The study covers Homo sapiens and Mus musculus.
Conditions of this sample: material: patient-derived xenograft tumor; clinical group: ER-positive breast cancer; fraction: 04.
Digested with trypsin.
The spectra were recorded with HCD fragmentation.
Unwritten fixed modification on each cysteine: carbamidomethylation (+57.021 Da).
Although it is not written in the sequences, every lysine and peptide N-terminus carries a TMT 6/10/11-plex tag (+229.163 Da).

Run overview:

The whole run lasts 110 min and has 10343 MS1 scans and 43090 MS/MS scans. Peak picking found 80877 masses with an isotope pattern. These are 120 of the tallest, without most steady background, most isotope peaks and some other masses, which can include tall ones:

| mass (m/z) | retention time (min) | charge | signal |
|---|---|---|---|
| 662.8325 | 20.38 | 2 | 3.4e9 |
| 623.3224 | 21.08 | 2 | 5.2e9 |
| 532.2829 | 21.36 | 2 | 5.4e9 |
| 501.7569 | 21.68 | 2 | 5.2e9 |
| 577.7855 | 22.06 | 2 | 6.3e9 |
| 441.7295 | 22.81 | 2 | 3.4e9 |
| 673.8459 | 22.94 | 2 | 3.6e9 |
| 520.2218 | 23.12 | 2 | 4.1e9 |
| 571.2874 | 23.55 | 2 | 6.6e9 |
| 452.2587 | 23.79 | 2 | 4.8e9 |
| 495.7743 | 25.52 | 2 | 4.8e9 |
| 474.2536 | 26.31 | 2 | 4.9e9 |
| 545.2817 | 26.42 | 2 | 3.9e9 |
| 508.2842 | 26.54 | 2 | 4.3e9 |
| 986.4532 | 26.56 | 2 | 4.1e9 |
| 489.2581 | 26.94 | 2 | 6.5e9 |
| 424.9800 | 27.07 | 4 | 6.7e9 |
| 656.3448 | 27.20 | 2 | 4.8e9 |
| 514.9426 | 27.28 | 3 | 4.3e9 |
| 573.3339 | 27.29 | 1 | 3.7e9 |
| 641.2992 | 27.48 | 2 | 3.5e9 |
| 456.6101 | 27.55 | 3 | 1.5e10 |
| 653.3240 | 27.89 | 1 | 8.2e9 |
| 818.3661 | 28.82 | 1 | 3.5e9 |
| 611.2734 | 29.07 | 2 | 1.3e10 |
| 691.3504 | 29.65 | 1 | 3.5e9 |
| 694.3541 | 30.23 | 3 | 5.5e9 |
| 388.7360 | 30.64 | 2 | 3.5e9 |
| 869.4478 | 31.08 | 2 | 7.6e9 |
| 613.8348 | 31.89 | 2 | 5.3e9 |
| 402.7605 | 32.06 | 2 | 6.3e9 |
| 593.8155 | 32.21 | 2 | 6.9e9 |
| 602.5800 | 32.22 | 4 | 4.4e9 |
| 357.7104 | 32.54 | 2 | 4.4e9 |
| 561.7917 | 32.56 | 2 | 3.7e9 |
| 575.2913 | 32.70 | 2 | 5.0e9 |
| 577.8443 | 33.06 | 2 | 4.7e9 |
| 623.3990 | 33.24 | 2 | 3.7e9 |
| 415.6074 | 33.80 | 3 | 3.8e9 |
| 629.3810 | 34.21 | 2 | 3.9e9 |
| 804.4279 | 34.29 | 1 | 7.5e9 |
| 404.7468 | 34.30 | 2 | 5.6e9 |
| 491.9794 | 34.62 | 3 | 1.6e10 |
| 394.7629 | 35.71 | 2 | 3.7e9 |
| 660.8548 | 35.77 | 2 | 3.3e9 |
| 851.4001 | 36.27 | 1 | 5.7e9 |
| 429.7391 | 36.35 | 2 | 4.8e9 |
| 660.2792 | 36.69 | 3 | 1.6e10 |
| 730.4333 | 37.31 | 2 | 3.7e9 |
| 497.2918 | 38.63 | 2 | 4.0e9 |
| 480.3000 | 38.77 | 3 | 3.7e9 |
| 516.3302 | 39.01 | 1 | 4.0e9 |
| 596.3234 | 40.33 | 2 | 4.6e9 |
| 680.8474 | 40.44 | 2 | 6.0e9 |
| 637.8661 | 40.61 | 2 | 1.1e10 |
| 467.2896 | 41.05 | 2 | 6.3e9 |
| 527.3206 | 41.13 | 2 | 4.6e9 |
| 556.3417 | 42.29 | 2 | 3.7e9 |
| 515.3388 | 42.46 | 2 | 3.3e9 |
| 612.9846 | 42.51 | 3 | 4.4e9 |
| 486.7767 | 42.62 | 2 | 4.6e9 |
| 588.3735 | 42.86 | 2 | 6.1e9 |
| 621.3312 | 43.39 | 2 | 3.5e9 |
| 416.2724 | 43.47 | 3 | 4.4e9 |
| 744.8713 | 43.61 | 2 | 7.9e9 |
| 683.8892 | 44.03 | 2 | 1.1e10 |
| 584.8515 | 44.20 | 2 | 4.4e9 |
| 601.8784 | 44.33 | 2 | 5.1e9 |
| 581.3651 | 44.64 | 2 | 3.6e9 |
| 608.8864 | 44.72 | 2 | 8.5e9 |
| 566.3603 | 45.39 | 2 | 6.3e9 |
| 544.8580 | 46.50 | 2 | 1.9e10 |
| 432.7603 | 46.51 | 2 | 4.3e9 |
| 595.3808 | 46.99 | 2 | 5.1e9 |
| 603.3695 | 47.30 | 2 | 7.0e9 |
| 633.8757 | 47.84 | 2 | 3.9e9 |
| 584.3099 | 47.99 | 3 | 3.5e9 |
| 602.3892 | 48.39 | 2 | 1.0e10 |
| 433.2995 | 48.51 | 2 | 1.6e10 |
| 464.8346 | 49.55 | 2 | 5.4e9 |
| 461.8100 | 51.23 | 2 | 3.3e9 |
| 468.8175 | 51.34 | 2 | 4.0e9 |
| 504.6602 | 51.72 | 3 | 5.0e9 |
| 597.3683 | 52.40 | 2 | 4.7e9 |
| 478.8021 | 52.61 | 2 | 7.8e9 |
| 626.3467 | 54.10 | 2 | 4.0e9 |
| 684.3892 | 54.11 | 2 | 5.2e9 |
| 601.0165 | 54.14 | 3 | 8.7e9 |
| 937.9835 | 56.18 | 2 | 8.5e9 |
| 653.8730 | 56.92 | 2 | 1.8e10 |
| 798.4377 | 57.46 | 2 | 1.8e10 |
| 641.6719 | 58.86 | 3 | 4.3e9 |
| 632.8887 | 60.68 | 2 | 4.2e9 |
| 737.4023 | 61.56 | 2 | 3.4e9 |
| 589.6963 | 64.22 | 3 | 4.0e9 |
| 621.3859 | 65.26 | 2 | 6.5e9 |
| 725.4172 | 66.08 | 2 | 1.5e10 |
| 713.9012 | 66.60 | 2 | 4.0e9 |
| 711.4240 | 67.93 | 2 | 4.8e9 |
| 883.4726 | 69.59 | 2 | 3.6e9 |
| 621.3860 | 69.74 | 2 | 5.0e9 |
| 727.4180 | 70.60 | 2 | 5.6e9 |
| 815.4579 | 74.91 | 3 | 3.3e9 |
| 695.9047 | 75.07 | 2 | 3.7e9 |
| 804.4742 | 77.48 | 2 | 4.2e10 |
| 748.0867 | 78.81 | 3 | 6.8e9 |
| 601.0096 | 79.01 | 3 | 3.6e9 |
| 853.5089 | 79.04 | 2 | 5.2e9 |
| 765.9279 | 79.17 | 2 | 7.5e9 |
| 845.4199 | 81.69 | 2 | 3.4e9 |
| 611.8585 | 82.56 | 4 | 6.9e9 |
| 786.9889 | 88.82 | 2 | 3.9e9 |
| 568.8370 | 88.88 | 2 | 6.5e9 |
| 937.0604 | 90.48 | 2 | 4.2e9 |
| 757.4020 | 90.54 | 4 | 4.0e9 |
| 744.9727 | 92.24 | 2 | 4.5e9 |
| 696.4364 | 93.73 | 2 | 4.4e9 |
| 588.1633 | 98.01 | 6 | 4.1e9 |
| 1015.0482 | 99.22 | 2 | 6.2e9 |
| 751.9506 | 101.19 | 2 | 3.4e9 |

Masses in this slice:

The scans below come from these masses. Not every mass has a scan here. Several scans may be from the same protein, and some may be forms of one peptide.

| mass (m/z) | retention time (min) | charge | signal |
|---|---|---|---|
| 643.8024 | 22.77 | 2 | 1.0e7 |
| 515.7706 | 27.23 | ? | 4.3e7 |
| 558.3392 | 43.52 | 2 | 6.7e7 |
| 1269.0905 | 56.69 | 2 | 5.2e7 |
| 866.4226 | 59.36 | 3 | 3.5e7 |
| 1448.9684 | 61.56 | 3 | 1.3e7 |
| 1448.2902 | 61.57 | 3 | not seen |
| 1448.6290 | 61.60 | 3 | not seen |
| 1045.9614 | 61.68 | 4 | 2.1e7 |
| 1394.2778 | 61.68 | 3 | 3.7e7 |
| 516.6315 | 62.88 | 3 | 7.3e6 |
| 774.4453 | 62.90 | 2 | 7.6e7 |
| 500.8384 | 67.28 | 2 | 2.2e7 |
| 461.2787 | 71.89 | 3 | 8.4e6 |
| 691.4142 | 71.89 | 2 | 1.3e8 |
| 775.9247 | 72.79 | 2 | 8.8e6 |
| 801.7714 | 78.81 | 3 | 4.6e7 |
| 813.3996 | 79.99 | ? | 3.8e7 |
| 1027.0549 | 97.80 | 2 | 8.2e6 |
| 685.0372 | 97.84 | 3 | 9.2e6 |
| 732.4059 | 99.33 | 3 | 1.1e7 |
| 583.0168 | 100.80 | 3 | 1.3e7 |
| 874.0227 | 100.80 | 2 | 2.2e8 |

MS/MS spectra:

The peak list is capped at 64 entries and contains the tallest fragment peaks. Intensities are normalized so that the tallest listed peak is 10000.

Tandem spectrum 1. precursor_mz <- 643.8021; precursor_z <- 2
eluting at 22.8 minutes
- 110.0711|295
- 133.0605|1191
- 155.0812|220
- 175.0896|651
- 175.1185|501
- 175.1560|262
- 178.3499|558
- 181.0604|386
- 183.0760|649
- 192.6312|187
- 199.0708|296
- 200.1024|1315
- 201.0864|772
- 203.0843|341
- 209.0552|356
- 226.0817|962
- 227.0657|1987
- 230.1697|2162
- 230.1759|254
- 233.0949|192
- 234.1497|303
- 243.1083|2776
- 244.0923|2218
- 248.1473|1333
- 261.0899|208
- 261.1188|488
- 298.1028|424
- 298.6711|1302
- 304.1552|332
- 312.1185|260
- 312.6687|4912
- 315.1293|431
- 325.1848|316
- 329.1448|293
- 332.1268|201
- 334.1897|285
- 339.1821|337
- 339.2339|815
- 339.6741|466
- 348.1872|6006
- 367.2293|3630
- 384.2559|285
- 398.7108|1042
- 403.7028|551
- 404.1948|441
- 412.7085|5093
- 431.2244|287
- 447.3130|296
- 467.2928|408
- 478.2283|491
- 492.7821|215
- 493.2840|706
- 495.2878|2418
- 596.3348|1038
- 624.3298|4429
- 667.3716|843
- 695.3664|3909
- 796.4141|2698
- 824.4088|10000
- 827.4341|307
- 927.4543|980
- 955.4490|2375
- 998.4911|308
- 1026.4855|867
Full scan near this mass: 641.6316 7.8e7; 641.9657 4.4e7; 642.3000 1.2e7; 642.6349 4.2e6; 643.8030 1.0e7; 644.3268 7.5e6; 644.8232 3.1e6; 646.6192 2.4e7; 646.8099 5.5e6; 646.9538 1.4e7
Likeliest peptide: HQEAEMAQN (confidence 0.99)
Protein: Catenin beta-1 (CTNNB1, P35222, Homo sapiens)
Peaks accounted for: 824.4088: b5, 348.1872: b4(2+), 412.7085: b5(2+), 624.3298: b3, 695.3664: b4, 367.2293: b1, 243.1083: y2-18, 796.4141: a5, 495.2878: b2, 955.4490: b6, 244.0923: y2-17, 230.1697: tag ion, 200.1024: int AQ, 133.0605: y1, 596.3348: a3, 927.4543: a6, 1026.4855: b7, 667.3716: a4, 339.2339: a1, 201.0864: int EA, 175.0896: int MA-28, 183.0760: int EA-18, 403.7028: b5-18(2+), 478.2283: b6(2+), 261.1188: y2, 339.6741: b4-17(2+), 404.1948: b5-17(2+), 315.1293: y3-17, 467.2928: a2, 203.0843: int MA, 339.1821: b4-18(2+), 998.4911: a7, 110.0711: imm(H), 329.1448: int QEA, 261.0899: int EM, 332.1268: int AEM, 233.0949: int EM-28

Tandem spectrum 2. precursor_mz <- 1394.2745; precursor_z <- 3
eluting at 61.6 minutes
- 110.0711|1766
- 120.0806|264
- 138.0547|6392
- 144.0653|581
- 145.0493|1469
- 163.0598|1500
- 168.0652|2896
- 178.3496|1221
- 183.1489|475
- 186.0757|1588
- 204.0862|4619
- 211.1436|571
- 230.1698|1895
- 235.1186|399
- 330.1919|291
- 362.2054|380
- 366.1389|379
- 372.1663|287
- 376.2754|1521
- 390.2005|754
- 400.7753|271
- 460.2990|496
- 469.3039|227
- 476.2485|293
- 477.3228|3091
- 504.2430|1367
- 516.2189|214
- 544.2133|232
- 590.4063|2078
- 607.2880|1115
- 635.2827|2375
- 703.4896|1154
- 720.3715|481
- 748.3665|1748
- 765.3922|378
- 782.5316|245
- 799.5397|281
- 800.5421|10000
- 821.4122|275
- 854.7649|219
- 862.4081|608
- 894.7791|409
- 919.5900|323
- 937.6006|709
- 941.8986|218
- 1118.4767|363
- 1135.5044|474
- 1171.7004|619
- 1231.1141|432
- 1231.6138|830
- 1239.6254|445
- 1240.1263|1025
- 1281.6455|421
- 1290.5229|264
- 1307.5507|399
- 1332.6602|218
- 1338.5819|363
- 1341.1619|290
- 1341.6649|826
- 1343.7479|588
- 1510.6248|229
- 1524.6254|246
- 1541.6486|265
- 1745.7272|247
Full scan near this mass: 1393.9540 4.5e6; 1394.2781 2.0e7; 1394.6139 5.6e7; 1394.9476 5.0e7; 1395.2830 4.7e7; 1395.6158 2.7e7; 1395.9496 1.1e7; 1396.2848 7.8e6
Likeliest peptide: CNMIN[Glycan:HexNAc2Hex8]GTDGDSFHPLITK (confidence 0.90)
Protein: Lysosome membrane protein 2 (SCARB2, Q14108, Homo sapiens)
Peaks accounted for: 800.5421: y5, 138.0547: HexNAc fragment oxonium, 204.0862: HexNAc oxonium, 477.3228: y2, 168.0652: HexNAc-2H2O oxonium, 635.2827: b3, 590.4063: y3, 230.1698: tag ion, 110.0711: imm(H), 748.3665: b4, 186.0757: HexNAc-H2O oxonium, 376.2754: y1, 504.2430: b2, 703.4896: y4, 607.2880: a3, 1240.1263: Y0(2+) iso1, 1341.6649: Y1(2+) iso1, 390.2005: b1, 937.6006: y6, 1171.7004: y8, 862.4081: b5, 1343.7479: y10, 144.0653: HexNAc fragment oxonium, 211.1436: int PL, 460.2990: y2-17, 720.3715: a4, 183.1489: int PL-28, 1135.5044: b8, 1239.6254: Y0(2+), 235.1186: int HP, 1307.5507: b10, 362.2054: a1, 366.1389: HexHexNAc oxonium, 1118.4767: b8-17, 919.5900: y6-18, 476.2485: a2, 1341.1619: Y1(2+), 372.1663: int SFH, 400.7753: y5(2+), 1541.6486: b12, 120.0806: imm(F), 1290.5229: b10-17, 1524.6254: b12-17, 782.5316: y5-18, 469.3039: y6(2+)

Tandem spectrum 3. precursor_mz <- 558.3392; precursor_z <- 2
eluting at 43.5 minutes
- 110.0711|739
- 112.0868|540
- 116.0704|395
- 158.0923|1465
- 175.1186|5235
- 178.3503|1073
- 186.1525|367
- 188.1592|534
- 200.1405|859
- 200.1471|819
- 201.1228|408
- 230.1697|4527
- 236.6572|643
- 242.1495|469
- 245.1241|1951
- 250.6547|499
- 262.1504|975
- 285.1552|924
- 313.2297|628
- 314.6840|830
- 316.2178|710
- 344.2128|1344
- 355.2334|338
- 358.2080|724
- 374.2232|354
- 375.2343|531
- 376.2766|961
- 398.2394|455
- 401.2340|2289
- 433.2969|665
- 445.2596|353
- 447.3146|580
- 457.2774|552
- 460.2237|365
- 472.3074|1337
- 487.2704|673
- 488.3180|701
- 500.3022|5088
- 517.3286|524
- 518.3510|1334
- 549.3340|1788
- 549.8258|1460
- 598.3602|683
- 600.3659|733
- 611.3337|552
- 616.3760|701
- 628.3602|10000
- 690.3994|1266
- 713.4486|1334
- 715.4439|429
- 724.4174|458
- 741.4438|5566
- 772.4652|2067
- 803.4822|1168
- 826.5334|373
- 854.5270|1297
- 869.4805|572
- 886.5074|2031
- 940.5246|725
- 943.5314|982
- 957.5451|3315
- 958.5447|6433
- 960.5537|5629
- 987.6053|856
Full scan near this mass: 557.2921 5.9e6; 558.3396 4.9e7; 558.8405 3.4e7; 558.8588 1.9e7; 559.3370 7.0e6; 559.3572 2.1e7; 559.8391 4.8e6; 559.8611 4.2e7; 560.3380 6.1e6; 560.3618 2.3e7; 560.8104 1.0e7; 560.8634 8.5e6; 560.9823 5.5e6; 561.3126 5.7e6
Likeliest peptide: NGVQLLSR (confidence 0.99)
Protein: RNA polymerase-associated protein CTR9 homolog (Ctr9, Q62018, Mus musculus)
Peaks accounted for: 628.3602: b4, 741.4438: b5, 175.1186: y1, 500.3022: b3, 230.1697: tag ion, 401.2340: b2, 772.4652: y7, 245.1241: y2-17, 549.3340: prec-18(2+), 158.0923: y1-17, 549.8258: prec-17(2+), 344.2128: b1, 472.3074: a3, 713.4486: a5, 854.5270: b6, 262.1504: y2, 285.1552: int GVQ, 600.3659: a4, 358.2080: y3-17, 316.2178: a1, 488.3180: y4, 616.3760: y5, 598.3602: y5-18, 611.3337: b4-17, 112.0868: imm(R-17), 375.2343: y3, 242.1495: int QL, 724.4174: b5-17, 398.2394: int GVQL, 715.4439: y6, 201.1228: int LS, 826.5334: a6, 355.2334: int QLL

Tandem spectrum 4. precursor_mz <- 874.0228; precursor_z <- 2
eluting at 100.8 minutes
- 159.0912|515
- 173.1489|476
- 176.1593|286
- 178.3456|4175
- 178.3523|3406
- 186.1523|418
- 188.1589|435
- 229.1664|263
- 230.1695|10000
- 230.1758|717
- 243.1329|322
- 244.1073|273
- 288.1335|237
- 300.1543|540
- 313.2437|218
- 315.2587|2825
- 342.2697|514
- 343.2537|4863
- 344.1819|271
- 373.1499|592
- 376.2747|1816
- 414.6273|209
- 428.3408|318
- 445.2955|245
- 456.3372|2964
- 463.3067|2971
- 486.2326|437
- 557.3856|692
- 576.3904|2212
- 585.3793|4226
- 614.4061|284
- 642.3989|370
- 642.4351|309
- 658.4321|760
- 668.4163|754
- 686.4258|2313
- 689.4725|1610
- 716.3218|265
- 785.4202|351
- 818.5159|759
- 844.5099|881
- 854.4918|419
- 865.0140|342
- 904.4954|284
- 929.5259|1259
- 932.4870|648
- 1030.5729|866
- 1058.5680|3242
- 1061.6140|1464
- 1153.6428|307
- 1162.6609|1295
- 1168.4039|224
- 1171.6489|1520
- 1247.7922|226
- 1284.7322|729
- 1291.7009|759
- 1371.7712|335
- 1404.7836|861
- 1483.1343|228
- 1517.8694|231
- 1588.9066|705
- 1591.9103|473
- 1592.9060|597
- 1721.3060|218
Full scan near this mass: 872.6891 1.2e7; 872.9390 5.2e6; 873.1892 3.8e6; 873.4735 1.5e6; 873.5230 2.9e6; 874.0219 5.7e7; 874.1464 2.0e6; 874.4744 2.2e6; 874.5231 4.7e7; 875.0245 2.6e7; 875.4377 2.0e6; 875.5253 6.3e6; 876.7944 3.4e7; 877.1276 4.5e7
Likeliest peptide: ILETWGELLSK (confidence 0.99)
Protein: Rab GTPase-activating protein 1 (RABGAP1, Q9Y3P9, Homo sapiens)
Peaks accounted for: 230.1695: tag ion, 343.2537: b1, 585.3793: b3, 1058.5680: b7, 463.3067: y2, 456.3372: b2, 315.2587: a1, 686.4258: b4, 576.3904: y3, 376.2747: y1, 689.4725: y4, 1171.6489: b8, 1061.6140: y7, 1162.6609: y8, 929.5259: b6, 1030.5729: a7, 1404.7836: y10, 658.4321: a4, 1291.7009: y9, 818.5159: y5, 668.4163: b4-18, 1284.7322: b9, 557.3856: a3, 373.1499: int WGE, 300.1543: int GEL, 159.0912: imm(W), 486.2326: int WGEL, 854.4918: b5-18, 865.0140: prec-18(2+), 1371.7712: b10, 243.1329: int LE, 428.3408: a2, 1153.6428: b8-18, 244.1073: int WG, 344.1819: int LET, 445.2955: y2-18, 288.1335: int TW

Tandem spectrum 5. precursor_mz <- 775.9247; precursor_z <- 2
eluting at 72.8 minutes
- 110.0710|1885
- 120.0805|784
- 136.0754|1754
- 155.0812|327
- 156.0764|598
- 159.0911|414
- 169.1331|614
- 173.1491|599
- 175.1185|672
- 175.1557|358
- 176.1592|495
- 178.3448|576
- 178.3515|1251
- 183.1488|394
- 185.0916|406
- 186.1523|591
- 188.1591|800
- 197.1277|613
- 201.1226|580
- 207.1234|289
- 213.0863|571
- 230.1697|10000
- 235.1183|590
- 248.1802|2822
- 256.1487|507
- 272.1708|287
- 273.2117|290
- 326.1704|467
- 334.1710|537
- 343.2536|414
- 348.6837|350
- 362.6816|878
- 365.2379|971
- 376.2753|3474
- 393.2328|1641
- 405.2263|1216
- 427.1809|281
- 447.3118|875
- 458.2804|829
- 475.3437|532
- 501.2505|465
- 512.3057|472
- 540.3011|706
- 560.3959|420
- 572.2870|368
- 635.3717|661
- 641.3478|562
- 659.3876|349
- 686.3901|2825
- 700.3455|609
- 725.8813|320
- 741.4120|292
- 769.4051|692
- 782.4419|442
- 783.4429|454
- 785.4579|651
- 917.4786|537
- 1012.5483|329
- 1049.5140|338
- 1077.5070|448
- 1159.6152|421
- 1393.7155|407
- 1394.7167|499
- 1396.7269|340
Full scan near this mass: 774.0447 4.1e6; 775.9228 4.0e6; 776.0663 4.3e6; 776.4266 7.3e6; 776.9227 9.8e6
Likeliest peptide: YFTQFCVK (confidence 0.99)
Protein: Vacuolar protein sorting-associated protein 53 homolog (VPS53, Q5VIR6, Homo sapiens)
Peaks accounted for: 230.1697: tag ion, 376.2753: y1, 136.0754: imm(Y), 393.2328: b1, 365.2379: a1, 120.0805: imm(F), 540.3011: b2, 769.4051: b4, 635.3717: y3, 641.3478: b3, 475.3437: y2, 512.3057: a2, 782.4419: y4, 741.4120: a4

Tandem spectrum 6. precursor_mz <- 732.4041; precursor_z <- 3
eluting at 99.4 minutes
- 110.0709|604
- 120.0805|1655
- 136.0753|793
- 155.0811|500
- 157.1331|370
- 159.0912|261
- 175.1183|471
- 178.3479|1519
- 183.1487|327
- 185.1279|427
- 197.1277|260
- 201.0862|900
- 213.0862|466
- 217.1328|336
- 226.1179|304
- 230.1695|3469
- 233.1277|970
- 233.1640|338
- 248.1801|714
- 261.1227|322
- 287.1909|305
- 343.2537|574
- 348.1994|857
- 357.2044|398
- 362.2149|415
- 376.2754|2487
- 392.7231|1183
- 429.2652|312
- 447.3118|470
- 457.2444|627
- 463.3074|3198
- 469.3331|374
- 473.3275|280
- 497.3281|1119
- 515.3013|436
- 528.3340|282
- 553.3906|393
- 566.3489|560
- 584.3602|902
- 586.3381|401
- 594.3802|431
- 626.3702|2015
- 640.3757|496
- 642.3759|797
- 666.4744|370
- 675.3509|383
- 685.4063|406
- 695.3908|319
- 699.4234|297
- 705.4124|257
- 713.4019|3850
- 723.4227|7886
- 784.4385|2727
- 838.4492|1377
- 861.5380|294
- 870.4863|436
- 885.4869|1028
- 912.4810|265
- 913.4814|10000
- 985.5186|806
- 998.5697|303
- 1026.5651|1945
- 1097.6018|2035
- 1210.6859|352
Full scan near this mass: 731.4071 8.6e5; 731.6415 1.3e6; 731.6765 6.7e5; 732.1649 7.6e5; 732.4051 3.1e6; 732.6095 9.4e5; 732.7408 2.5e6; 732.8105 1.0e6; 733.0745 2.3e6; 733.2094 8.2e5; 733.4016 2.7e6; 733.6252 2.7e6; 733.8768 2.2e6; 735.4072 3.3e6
Likeliest peptide: GPLSEAELALFDPYSK (confidence 0.99)
Protein: Sorting nexin-15 (Snx15, Q91WE1, Mus musculus)
Peaks accounted for: 913.4814: b7, 723.4227: y4, 713.4019: b5, 230.1695: tag ion, 463.3074: y2, 784.4385: b6, 376.2754: y1, 1097.6018: b9, 626.3702: y3, 1026.5651: b8, 120.0805: imm(F), 838.4492: y5, 497.3281: b3, 885.4869: a7, 233.1277: int PY-28, 584.3602: b4, 201.0862: int EA, 985.5186: y6, 136.0753: imm(Y), 566.3489: b4-18, 213.0862: int DP, 185.1279: int LA, 362.2149: y4(2+), 685.4063: a5, 469.3331: a3, 157.1331: int LA-28, 1210.6859: b10, 261.1227: int PY, 695.3908: b5-18, 287.1909: b1, 998.5697: a8, 705.4124: y4-18

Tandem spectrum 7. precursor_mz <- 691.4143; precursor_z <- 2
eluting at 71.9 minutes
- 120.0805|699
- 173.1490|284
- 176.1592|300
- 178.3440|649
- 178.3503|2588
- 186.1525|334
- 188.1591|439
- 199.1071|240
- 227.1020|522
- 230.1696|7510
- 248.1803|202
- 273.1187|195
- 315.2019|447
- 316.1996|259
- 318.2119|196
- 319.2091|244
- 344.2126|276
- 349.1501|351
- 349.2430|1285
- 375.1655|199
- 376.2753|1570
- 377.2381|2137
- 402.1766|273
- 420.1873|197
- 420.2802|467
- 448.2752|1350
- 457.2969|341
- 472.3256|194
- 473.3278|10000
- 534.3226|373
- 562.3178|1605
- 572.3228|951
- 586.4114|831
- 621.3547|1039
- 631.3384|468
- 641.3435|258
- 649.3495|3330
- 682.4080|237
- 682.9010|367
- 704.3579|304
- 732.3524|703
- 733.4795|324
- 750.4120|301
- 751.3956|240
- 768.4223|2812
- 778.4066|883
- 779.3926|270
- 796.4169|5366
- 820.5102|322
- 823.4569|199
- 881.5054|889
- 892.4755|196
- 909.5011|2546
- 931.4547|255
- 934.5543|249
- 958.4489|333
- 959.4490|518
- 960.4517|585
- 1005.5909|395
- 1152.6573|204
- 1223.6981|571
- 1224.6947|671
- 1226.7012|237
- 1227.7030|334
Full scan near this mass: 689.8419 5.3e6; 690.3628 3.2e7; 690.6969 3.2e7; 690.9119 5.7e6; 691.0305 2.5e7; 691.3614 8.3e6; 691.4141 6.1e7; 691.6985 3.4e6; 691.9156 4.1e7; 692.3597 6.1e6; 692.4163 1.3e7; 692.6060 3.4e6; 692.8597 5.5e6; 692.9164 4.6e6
Likeliest peptide: FANSFIPK (confidence 0.99)
Protein: Vacuolar protein sorting-associated protein 53 homolog (VPS53, Q5VIR6, Homo sapiens)
Peaks accounted for: 473.3278: y2, 230.1696: tag ion, 796.4169: b5, 649.3495: b4, 768.4223: a5, 909.5011: b6, 377.2381: b1, 562.3178: b3, 376.2753: y1, 448.2752: b2, 349.2430: a1, 621.3547: a4, 881.5054: a6, 778.4066: b5-18, 586.4114: y3, 120.0805: imm(F), 631.3384: b4-18, 420.2802: a2, 1005.5909: y7, 534.3226: a3, 682.9010: prec-17(2+), 349.1501: int NSF, 733.4795: y4, 820.5102: y5, 779.3926: b5-17, 934.5543: y6, 682.4080: prec-18(2+), 420.1873: int ANSF, 892.4755: b6-17, 273.1187: int ANS

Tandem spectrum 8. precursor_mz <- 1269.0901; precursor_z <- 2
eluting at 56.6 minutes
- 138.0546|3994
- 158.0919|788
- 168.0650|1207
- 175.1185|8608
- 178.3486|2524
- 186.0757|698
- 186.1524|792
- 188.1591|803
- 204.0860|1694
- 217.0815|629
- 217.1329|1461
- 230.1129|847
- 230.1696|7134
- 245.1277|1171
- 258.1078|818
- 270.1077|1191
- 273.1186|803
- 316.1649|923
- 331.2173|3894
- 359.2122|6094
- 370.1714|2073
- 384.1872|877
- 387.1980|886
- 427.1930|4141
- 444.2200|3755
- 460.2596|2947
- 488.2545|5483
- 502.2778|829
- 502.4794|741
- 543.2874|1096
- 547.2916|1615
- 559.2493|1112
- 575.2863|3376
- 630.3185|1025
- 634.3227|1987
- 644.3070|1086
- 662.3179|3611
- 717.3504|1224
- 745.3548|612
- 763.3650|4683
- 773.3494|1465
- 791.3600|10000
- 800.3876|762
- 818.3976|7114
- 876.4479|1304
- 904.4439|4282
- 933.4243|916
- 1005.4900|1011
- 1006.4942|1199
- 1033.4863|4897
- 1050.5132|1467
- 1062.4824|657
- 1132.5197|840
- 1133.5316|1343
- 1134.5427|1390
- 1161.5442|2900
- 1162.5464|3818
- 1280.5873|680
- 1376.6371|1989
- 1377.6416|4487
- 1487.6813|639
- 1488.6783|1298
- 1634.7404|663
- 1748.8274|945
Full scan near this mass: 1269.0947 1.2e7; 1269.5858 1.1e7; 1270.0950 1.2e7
Likeliest peptide: EESSELEQPFAQDTSSVGPDR (confidence 0.99)
Protein: Scaffold attachment factor B1 (SAFB, Q15424, Homo sapiens) (or a close relative)
Peaks accounted for: 791.3600: b5, 175.1185: y1, 230.1696: tag ion, 818.3976: y8, 359.2122: b1, 488.2545: b2, 1033.4863: b7, 763.3650: a5, 904.4439: b6, 427.1930: y4-17, 331.2173: a1, 1162.5464: b8 iso1, 444.2200: y4, 662.3179: b4, 575.2863: b3, 460.2596: a2, 1161.5442: b8, 370.1714: y3-17, 1376.6371: y13, 634.3227: a4, 547.2916: a3, 773.3494: b5-18, 217.1329: int PF-28, 876.4479: a6, 717.3504: y7, 1006.4942: a7 iso1, 270.1077: int GPD, 245.1277: int PF, 559.2493: int PFAQD, 543.2874: y5, 644.3070: b4-18, 630.3185: y6, 1005.4900: a7, 316.1649: int PFA, 933.4243: y9, 387.1980: y3, 230.1129: int EQ-28, 1132.5197: y11, 258.1078: int EQ, 273.1186: y2-17, 158.0919: y1-17, 800.3876: y8-18, 1487.6813: y14-17, 217.0815: int ES

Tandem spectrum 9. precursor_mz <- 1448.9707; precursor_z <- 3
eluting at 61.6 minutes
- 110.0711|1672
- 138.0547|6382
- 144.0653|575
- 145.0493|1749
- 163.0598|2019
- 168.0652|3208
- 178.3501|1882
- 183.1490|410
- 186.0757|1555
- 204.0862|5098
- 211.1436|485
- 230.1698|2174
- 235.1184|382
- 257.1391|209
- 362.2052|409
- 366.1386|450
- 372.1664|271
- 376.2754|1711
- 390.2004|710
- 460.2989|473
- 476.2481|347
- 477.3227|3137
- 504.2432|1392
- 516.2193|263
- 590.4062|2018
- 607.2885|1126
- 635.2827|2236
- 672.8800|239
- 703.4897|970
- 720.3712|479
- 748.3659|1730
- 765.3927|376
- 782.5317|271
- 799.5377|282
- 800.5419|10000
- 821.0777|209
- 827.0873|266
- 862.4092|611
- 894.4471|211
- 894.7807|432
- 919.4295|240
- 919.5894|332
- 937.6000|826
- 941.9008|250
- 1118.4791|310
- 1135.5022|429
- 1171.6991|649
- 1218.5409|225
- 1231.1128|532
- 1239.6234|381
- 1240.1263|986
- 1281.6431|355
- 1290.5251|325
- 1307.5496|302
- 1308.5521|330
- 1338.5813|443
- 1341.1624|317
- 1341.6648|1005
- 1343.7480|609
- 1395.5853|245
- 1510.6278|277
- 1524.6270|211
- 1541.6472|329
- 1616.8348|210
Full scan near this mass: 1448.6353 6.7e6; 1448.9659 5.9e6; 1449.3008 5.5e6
Likeliest peptide: CNMIN[Glycan:HexNAc2Hex9]GTDGDSFHPLITK selected as M+2 (confidence 0.90)
Protein: Lysosome membrane protein 2 (SCARB2, Q14108, Homo sapiens)
Peaks accounted for: 800.5419: y5, 138.0547: HexNAc fragment oxonium, 204.0862: HexNAc oxonium, 168.0652: HexNAc-2H2O oxonium, 477.3227: y2, 635.2827: b3, 230.1698: tag ion, 590.4062: y3, 748.3659: b4, 376.2754: y1, 110.0711: imm(H), 186.0757: HexNAc-H2O oxonium, 504.2432: b2, 607.2885: a3, 1341.6648: Y1(2+) iso1, 1240.1263: Y0(2+) iso1, 703.4897: y4, 937.6000: y6, 390.2004: b1, 1171.6991: y8, 862.4092: b5, 1343.7480: y10, 144.0653: HexNAc fragment oxonium, 211.1436: int PL, 720.3712: a4, 460.2989: y2-17, 366.1386: HexHexNAc oxonium, 894.7807: Y1(3+) iso1, 1135.5022: b8, 183.1490: int PL-28, 362.2052: a1, 235.1184: int HP, 1239.6234: Y0(2+), 476.2481: a2, 919.5894: y6-18, 1308.5521: b10 iso1, 1541.6472: b12, 1290.5251: b10-17, 1341.1624: Y1(2+), 1118.4791: b8-17, 1307.5496: b10, 372.1664: int SFH, 782.5317: y5-18, 919.4295: b6, 894.4471: Y1(3+), 1524.6270: b12-17, 1616.8348: y13

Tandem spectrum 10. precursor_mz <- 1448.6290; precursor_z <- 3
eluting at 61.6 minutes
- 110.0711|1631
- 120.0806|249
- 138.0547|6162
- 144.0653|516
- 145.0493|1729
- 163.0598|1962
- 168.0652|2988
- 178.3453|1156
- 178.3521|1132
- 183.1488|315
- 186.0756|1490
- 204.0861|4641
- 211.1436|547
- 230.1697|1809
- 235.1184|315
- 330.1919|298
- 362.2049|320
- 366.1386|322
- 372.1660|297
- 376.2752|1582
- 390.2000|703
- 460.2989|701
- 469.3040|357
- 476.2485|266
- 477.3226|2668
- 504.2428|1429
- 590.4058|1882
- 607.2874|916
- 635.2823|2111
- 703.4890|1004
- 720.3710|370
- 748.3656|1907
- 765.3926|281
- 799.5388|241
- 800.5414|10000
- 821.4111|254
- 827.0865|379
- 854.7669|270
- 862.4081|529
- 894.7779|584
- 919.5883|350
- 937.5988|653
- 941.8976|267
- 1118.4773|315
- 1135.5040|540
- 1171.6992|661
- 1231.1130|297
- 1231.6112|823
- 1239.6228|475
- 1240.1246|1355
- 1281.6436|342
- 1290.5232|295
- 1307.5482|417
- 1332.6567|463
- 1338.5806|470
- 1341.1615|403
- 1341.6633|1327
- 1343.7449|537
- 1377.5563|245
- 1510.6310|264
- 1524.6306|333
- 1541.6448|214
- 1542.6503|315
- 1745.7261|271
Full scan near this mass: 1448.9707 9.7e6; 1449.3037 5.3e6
Likeliest peptide: CNMIN[Glycan:HexNAc2Hex9]GTDGDSFHPLITK selected as M+1 (confidence 0.90)
Protein: Lysosome membrane protein 2 (SCARB2, Q14108, Homo sapiens)
Peaks accounted for: 800.5414: y5, 138.0547: HexNAc fragment oxonium, 204.0861: HexNAc oxonium, 168.0652: HexNAc-2H2O oxonium, 477.3226: y2, 635.2823: b3, 748.3656: b4, 590.4058: y3, 230.1697: tag ion, 110.0711: imm(H), 376.2752: y1, 186.0756: HexNAc-H2O oxonium, 504.2428: b2, 1240.1246: Y0(2+) iso1, 1341.6633: Y1(2+) iso1, 703.4890: y4, 607.2874: a3, 390.2000: b1, 460.2989: y2-17, 1171.6992: y8, 937.5988: y6, 211.1436: int PL, 1135.5040: b8, 1343.7449: y10, 862.4081: b5, 144.0653: HexNAc fragment oxonium, 1239.6228: Y0(2+), 1307.5482: b10, 1341.1615: Y1(2+), 720.3710: a4, 469.3040: y6(2+), 919.5883: y6-18, 1524.6306: b12-17, 366.1386: HexHexNAc oxonium, 362.2049: a1, 1118.4773: b8-17, 1542.6503: b12 iso1, 235.1184: int HP, 183.1488: int PL-28, 372.1660: int SFH, 1290.5232: b10-17, 476.2485: a2, 120.0806: imm(F), 1377.5563: b11-17, 1541.6448: b12

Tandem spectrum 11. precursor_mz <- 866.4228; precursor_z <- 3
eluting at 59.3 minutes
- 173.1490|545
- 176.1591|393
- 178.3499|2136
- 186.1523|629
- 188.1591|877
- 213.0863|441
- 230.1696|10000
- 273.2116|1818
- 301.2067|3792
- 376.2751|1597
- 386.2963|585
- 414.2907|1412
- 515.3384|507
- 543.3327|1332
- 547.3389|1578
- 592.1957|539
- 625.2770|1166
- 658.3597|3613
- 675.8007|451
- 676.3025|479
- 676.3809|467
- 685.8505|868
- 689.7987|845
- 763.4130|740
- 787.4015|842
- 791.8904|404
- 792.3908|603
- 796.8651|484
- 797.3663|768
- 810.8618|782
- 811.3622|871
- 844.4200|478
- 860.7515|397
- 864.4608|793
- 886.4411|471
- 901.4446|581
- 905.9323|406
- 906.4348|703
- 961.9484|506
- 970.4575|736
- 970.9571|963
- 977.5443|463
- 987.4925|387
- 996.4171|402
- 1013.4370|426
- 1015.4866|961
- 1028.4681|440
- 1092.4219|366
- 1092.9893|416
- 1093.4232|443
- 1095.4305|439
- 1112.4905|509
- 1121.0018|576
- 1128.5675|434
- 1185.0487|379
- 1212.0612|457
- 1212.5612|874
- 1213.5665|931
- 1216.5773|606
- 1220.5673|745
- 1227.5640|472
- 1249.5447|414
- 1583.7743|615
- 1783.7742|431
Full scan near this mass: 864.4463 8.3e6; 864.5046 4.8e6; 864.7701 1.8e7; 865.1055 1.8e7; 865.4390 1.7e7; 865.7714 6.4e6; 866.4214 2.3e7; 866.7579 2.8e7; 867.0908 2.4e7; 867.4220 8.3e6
Likeliest peptide: AIEDEGGNPDEIEITSEGNK, carrying a sodium ion in place of a proton (+21.982 Da) at an undetermined site (confidence 0.90)
Protein: Scaffold attachment factor B1 (SAFB, Q15424, Homo sapiens)
Peaks accounted for: 230.1696: tag ion, 301.2067: b1, 658.3597: b4, 273.2116: a1, 376.2751: y1, 547.3389: y3, 414.2907: b2, 543.3327: b3, 970.9571: y16(2+) iso1, 1015.4866: b8, 685.8505: y10(2+), 787.4015: b5, 864.4608: y6, 763.4130: y5, 970.4575: y16(2+), 906.4348: y15(2+) iso1, 792.3908: y12(2+) iso1, 386.2963: a2, 901.4446: b7, 515.3384: a3, 961.9484: y16-17(2+), 844.4200: b6, 1227.5640: b10, 676.3809: y4, 977.5443: y7, 213.0863: int PD, 1128.5675: y8, 905.9323: y15(2+), 791.8904: y12(2+), 860.7515: prec-17(3+), 987.4925: a8

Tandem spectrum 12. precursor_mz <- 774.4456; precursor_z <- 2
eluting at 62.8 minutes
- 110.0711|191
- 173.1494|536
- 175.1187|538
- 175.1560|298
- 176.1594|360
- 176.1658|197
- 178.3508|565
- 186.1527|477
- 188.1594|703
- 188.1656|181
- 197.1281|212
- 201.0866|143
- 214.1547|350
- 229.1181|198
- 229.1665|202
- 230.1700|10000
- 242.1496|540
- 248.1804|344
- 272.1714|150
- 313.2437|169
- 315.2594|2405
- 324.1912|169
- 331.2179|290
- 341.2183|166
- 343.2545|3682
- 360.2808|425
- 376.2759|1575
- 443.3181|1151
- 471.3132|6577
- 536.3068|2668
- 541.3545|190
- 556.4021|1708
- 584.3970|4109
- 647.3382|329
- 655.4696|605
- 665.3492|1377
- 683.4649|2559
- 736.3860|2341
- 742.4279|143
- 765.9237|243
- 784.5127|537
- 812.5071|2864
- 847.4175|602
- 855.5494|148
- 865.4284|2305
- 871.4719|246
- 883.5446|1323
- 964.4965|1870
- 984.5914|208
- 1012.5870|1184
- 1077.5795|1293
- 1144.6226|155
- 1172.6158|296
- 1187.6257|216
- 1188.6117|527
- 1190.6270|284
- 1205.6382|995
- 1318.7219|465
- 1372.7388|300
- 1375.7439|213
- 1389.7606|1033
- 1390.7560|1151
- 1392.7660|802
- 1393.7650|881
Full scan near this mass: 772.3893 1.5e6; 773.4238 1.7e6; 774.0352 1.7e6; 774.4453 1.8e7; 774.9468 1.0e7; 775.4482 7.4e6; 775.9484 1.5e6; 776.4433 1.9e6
Likeliest peptide: LQLVEAECK (confidence 0.99)
Protein: Rab GTPase-activating protein 1 (RABGAP1, Q9Y3P9, Homo sapiens)
Peaks accounted for: 230.1700: tag ion, 471.3132: b2, 584.3970: b3, 343.2545: b1, 812.5071: b5, 536.3068: y2, 683.4649: b4, 315.2594: a1, 736.3860: y4, 865.4284: y5, 964.4965: y6, 556.4021: a3, 376.2759: y1, 665.3492: y3, 883.5446: b6, 1077.5795: y7, 1012.5870: b7, 443.3181: a2, 1205.6382: y8, 655.4696: a4, 847.4175: y5-18, 242.1496: int QL, 784.5127: a5, 1188.6117: y8-17, 214.1547: int QL-28, 647.3382: y3-18, 1172.6158: b8, 1187.6257: y8-18, 984.5914: a7, 229.1181: int VE, 341.2183: int QLV, 1144.6226: a8, 855.5494: a6, 201.0866: int EA

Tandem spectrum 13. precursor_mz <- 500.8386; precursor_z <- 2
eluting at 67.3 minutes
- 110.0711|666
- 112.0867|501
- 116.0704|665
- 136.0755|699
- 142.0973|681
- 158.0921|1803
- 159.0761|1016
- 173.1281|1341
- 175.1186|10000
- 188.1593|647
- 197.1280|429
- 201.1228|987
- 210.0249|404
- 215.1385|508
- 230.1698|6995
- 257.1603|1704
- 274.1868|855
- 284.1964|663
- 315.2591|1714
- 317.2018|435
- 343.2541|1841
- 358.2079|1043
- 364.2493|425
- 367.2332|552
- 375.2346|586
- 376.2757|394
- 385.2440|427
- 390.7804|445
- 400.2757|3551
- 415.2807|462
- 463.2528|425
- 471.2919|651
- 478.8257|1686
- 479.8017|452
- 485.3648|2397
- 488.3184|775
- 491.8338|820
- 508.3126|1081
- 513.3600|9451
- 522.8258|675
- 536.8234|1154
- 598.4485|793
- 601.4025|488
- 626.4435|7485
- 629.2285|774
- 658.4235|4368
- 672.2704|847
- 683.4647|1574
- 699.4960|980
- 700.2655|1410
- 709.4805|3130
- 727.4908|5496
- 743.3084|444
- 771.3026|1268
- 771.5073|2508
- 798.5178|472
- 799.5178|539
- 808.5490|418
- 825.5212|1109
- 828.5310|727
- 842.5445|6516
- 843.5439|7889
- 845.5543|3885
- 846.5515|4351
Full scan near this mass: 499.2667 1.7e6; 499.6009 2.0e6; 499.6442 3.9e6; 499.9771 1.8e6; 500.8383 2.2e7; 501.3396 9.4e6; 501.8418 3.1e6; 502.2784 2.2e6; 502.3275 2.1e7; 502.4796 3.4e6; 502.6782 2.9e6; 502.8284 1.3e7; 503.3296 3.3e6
Likeliest peptide: LGILTVR (confidence 0.99)
Protein: TELO2-interacting protein 2 (TTI2, Q6NXR4, Homo sapiens)
Peaks accounted for: 175.1186: y1, 513.3600: b3, 626.4435: b4, 230.1698: tag ion, 727.4908: b5, 658.4235: y6, 400.2757: b2, 709.4805: b5-18, 485.3648: a3, 343.2541: b1, 158.0921: y1-17, 315.2591: a1, 257.1603: y2-17, 173.1281: int TV-28, 358.2079: y3-17, 201.1228: int TV, 699.4960: a5, 274.1868: y2, 491.8338: prec-18(2+), 598.4485: a4, 488.3184: y4, 284.1964: int GIL, 471.2919: y4-17, 375.2346: y3, 215.1385: int LT, 112.0867: imm(R-17), 601.4025: y5, 197.1280: int LT-18, 385.2440: int GILT, 808.5490: b6-18

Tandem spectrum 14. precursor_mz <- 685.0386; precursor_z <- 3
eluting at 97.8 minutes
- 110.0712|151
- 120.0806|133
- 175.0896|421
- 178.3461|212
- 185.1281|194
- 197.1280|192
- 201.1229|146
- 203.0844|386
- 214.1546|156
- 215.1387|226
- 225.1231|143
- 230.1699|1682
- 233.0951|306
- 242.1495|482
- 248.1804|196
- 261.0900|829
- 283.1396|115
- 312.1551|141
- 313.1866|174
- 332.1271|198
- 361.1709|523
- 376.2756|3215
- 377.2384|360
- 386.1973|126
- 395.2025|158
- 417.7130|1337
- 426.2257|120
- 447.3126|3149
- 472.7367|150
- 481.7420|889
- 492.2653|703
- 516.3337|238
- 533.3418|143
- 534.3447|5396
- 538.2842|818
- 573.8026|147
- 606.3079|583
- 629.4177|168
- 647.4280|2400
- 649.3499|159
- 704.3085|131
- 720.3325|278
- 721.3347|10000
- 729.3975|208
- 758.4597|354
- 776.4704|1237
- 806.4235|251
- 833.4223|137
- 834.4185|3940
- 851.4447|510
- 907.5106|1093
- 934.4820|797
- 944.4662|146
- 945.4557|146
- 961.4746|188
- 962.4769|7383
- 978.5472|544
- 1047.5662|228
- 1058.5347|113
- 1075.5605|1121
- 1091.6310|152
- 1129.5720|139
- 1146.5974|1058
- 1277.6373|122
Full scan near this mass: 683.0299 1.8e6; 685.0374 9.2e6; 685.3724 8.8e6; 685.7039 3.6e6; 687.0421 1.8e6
Likeliest peptide: FDNDLQLAMELSAK (confidence 0.99)
Protein: Ankyrin repeat domain-containing protein 13A (ANKRD13A, Q8IZ07, Homo sapiens)
Peaks accounted for: 721.3347: b4, 962.4769: b6, 534.3447: y3, 834.4185: b5, 376.2756: y1, 447.3126: y2, 647.4280: y4, 230.1699: tag ion, 776.4704: y5, 1075.5605: b7, 907.5106: y6, 1146.5974: b8, 261.0900: int ME, 934.4820: a6, 492.2653: b2, 606.3079: b3, 978.5472: y7, 242.1495: int LQ, 175.0896: int AM-28, 203.0844: int AM, 377.2384: b1, 758.4597: y5-18, 233.0951: int ME-28, 806.4235: a5, 516.3337: y3-18, 1047.5662: a7, 332.1271: int AME, 185.1281: int LA, 313.1866: int QLA, 629.4177: y4-18, 214.1546: int LQ-28, 1091.6310: y8, 944.4662: b6-18, 945.4557: b6-17, 201.1229: int LS, 1129.5720: b8-17, 120.0806: imm(F), 704.3085: b4-17, 1277.6373: b9, 1058.5347: b7-17

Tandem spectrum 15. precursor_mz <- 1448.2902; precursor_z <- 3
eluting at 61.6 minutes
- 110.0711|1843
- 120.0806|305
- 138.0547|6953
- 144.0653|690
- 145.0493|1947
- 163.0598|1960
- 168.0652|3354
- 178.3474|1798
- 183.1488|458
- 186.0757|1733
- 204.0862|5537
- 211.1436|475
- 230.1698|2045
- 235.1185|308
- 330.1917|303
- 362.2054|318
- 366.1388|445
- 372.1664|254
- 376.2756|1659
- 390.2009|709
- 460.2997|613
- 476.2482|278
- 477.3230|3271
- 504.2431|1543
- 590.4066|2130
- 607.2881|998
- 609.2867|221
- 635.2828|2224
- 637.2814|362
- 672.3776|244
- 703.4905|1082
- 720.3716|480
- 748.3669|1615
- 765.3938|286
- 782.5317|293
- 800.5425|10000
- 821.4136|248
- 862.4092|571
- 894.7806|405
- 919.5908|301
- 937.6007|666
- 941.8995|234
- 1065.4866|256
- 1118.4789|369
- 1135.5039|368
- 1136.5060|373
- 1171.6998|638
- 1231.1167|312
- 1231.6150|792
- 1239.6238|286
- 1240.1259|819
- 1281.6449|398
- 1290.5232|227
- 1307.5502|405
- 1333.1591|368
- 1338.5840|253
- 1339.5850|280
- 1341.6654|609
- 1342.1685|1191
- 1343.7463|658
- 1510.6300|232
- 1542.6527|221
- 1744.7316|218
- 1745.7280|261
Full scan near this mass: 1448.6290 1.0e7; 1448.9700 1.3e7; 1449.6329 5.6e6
Likeliest peptide: unknown

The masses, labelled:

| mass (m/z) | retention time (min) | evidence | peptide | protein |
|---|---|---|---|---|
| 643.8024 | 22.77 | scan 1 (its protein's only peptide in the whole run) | HQEAEMAQN | CTNNB1 (rests on one peptide) |
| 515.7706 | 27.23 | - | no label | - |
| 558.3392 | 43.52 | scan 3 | NGVQLLSR | Ctr9 |
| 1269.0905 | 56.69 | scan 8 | EESSELEQPFAQDTSSVGPDR | SAFB (or a close relative) |
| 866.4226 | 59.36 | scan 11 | AIEDEGGNPDEIEITSEGNK and a sodium ion in place of a proton (+21.982 Da), position not fixed by the fragments | SAFB |
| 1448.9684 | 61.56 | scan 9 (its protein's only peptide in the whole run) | CNMIN[Glycan:HexNAc2Hex9]GTDGDSFHPLITK selected as M+2 | SCARB2 (rests on one peptide) |
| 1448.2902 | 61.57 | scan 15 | no label | - |
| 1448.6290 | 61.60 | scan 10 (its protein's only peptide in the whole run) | CNMIN[Glycan:HexNAc2Hex9]GTDGDSFHPLITK selected as M+1 | SCARB2 (rests on one peptide) |
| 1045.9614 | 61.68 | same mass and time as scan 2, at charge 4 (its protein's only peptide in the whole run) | CNMIN[Glycan:HexNAc2Hex8]GTDGDSFHPLITK | SCARB2 (rests on one peptide) |
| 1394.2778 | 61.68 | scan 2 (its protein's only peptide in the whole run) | CNMIN[Glycan:HexNAc2Hex8]GTDGDSFHPLITK | SCARB2 (rests on one peptide) |
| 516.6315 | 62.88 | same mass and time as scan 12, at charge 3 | LQLVEAECK | RABGAP1 |
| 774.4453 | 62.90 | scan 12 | LQLVEAECK | RABGAP1 |
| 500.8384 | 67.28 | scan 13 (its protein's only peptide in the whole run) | LGILTVR | TTI2 (rests on one peptide) |
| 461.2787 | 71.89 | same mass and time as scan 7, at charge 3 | FANSFIPK | VPS53 |
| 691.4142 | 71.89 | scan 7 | FANSFIPK | VPS53 |
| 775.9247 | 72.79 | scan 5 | YFTQFCVK | VPS53 |
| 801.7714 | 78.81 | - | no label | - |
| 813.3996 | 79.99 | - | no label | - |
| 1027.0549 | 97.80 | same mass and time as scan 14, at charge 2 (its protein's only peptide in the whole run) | FDNDLQLAMELSAK | ANKRD13A (rests on one peptide) |
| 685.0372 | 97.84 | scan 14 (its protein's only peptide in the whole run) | FDNDLQLAMELSAK | ANKRD13A (rests on one peptide) |
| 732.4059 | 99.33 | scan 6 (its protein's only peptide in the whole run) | GPLSEAELALFDPYSK | Snx15 (rests on one peptide) |
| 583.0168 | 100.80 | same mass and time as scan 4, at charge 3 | ILETWGELLSK | RABGAP1 |
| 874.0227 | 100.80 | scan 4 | ILETWGELLSK | RABGAP1 |

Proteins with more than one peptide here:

- Scans 4 and 12: 2 peptides of Rab GTPase-activating protein 1 (RABGAP1, Q9Y3P9, Homo sapiens). These scans cover residues 537-547 and 1019-1027 of its 1069 residues.
- Scans 5 and 7: 2 peptides of Vacuolar protein sorting-associated protein 53 homolog (VPS53, Q5VIR6, Homo sapiens). These scans cover residues 662-677 of its 832 residues.
- Scans 8 and 11: 2 peptides of Scaffold attachment factor B1 (SAFB, Q15424, Homo sapiens). These scans cover residues 64-83 and 232-252 of its 915 residues. 1 of the peptides could also come from a close relative.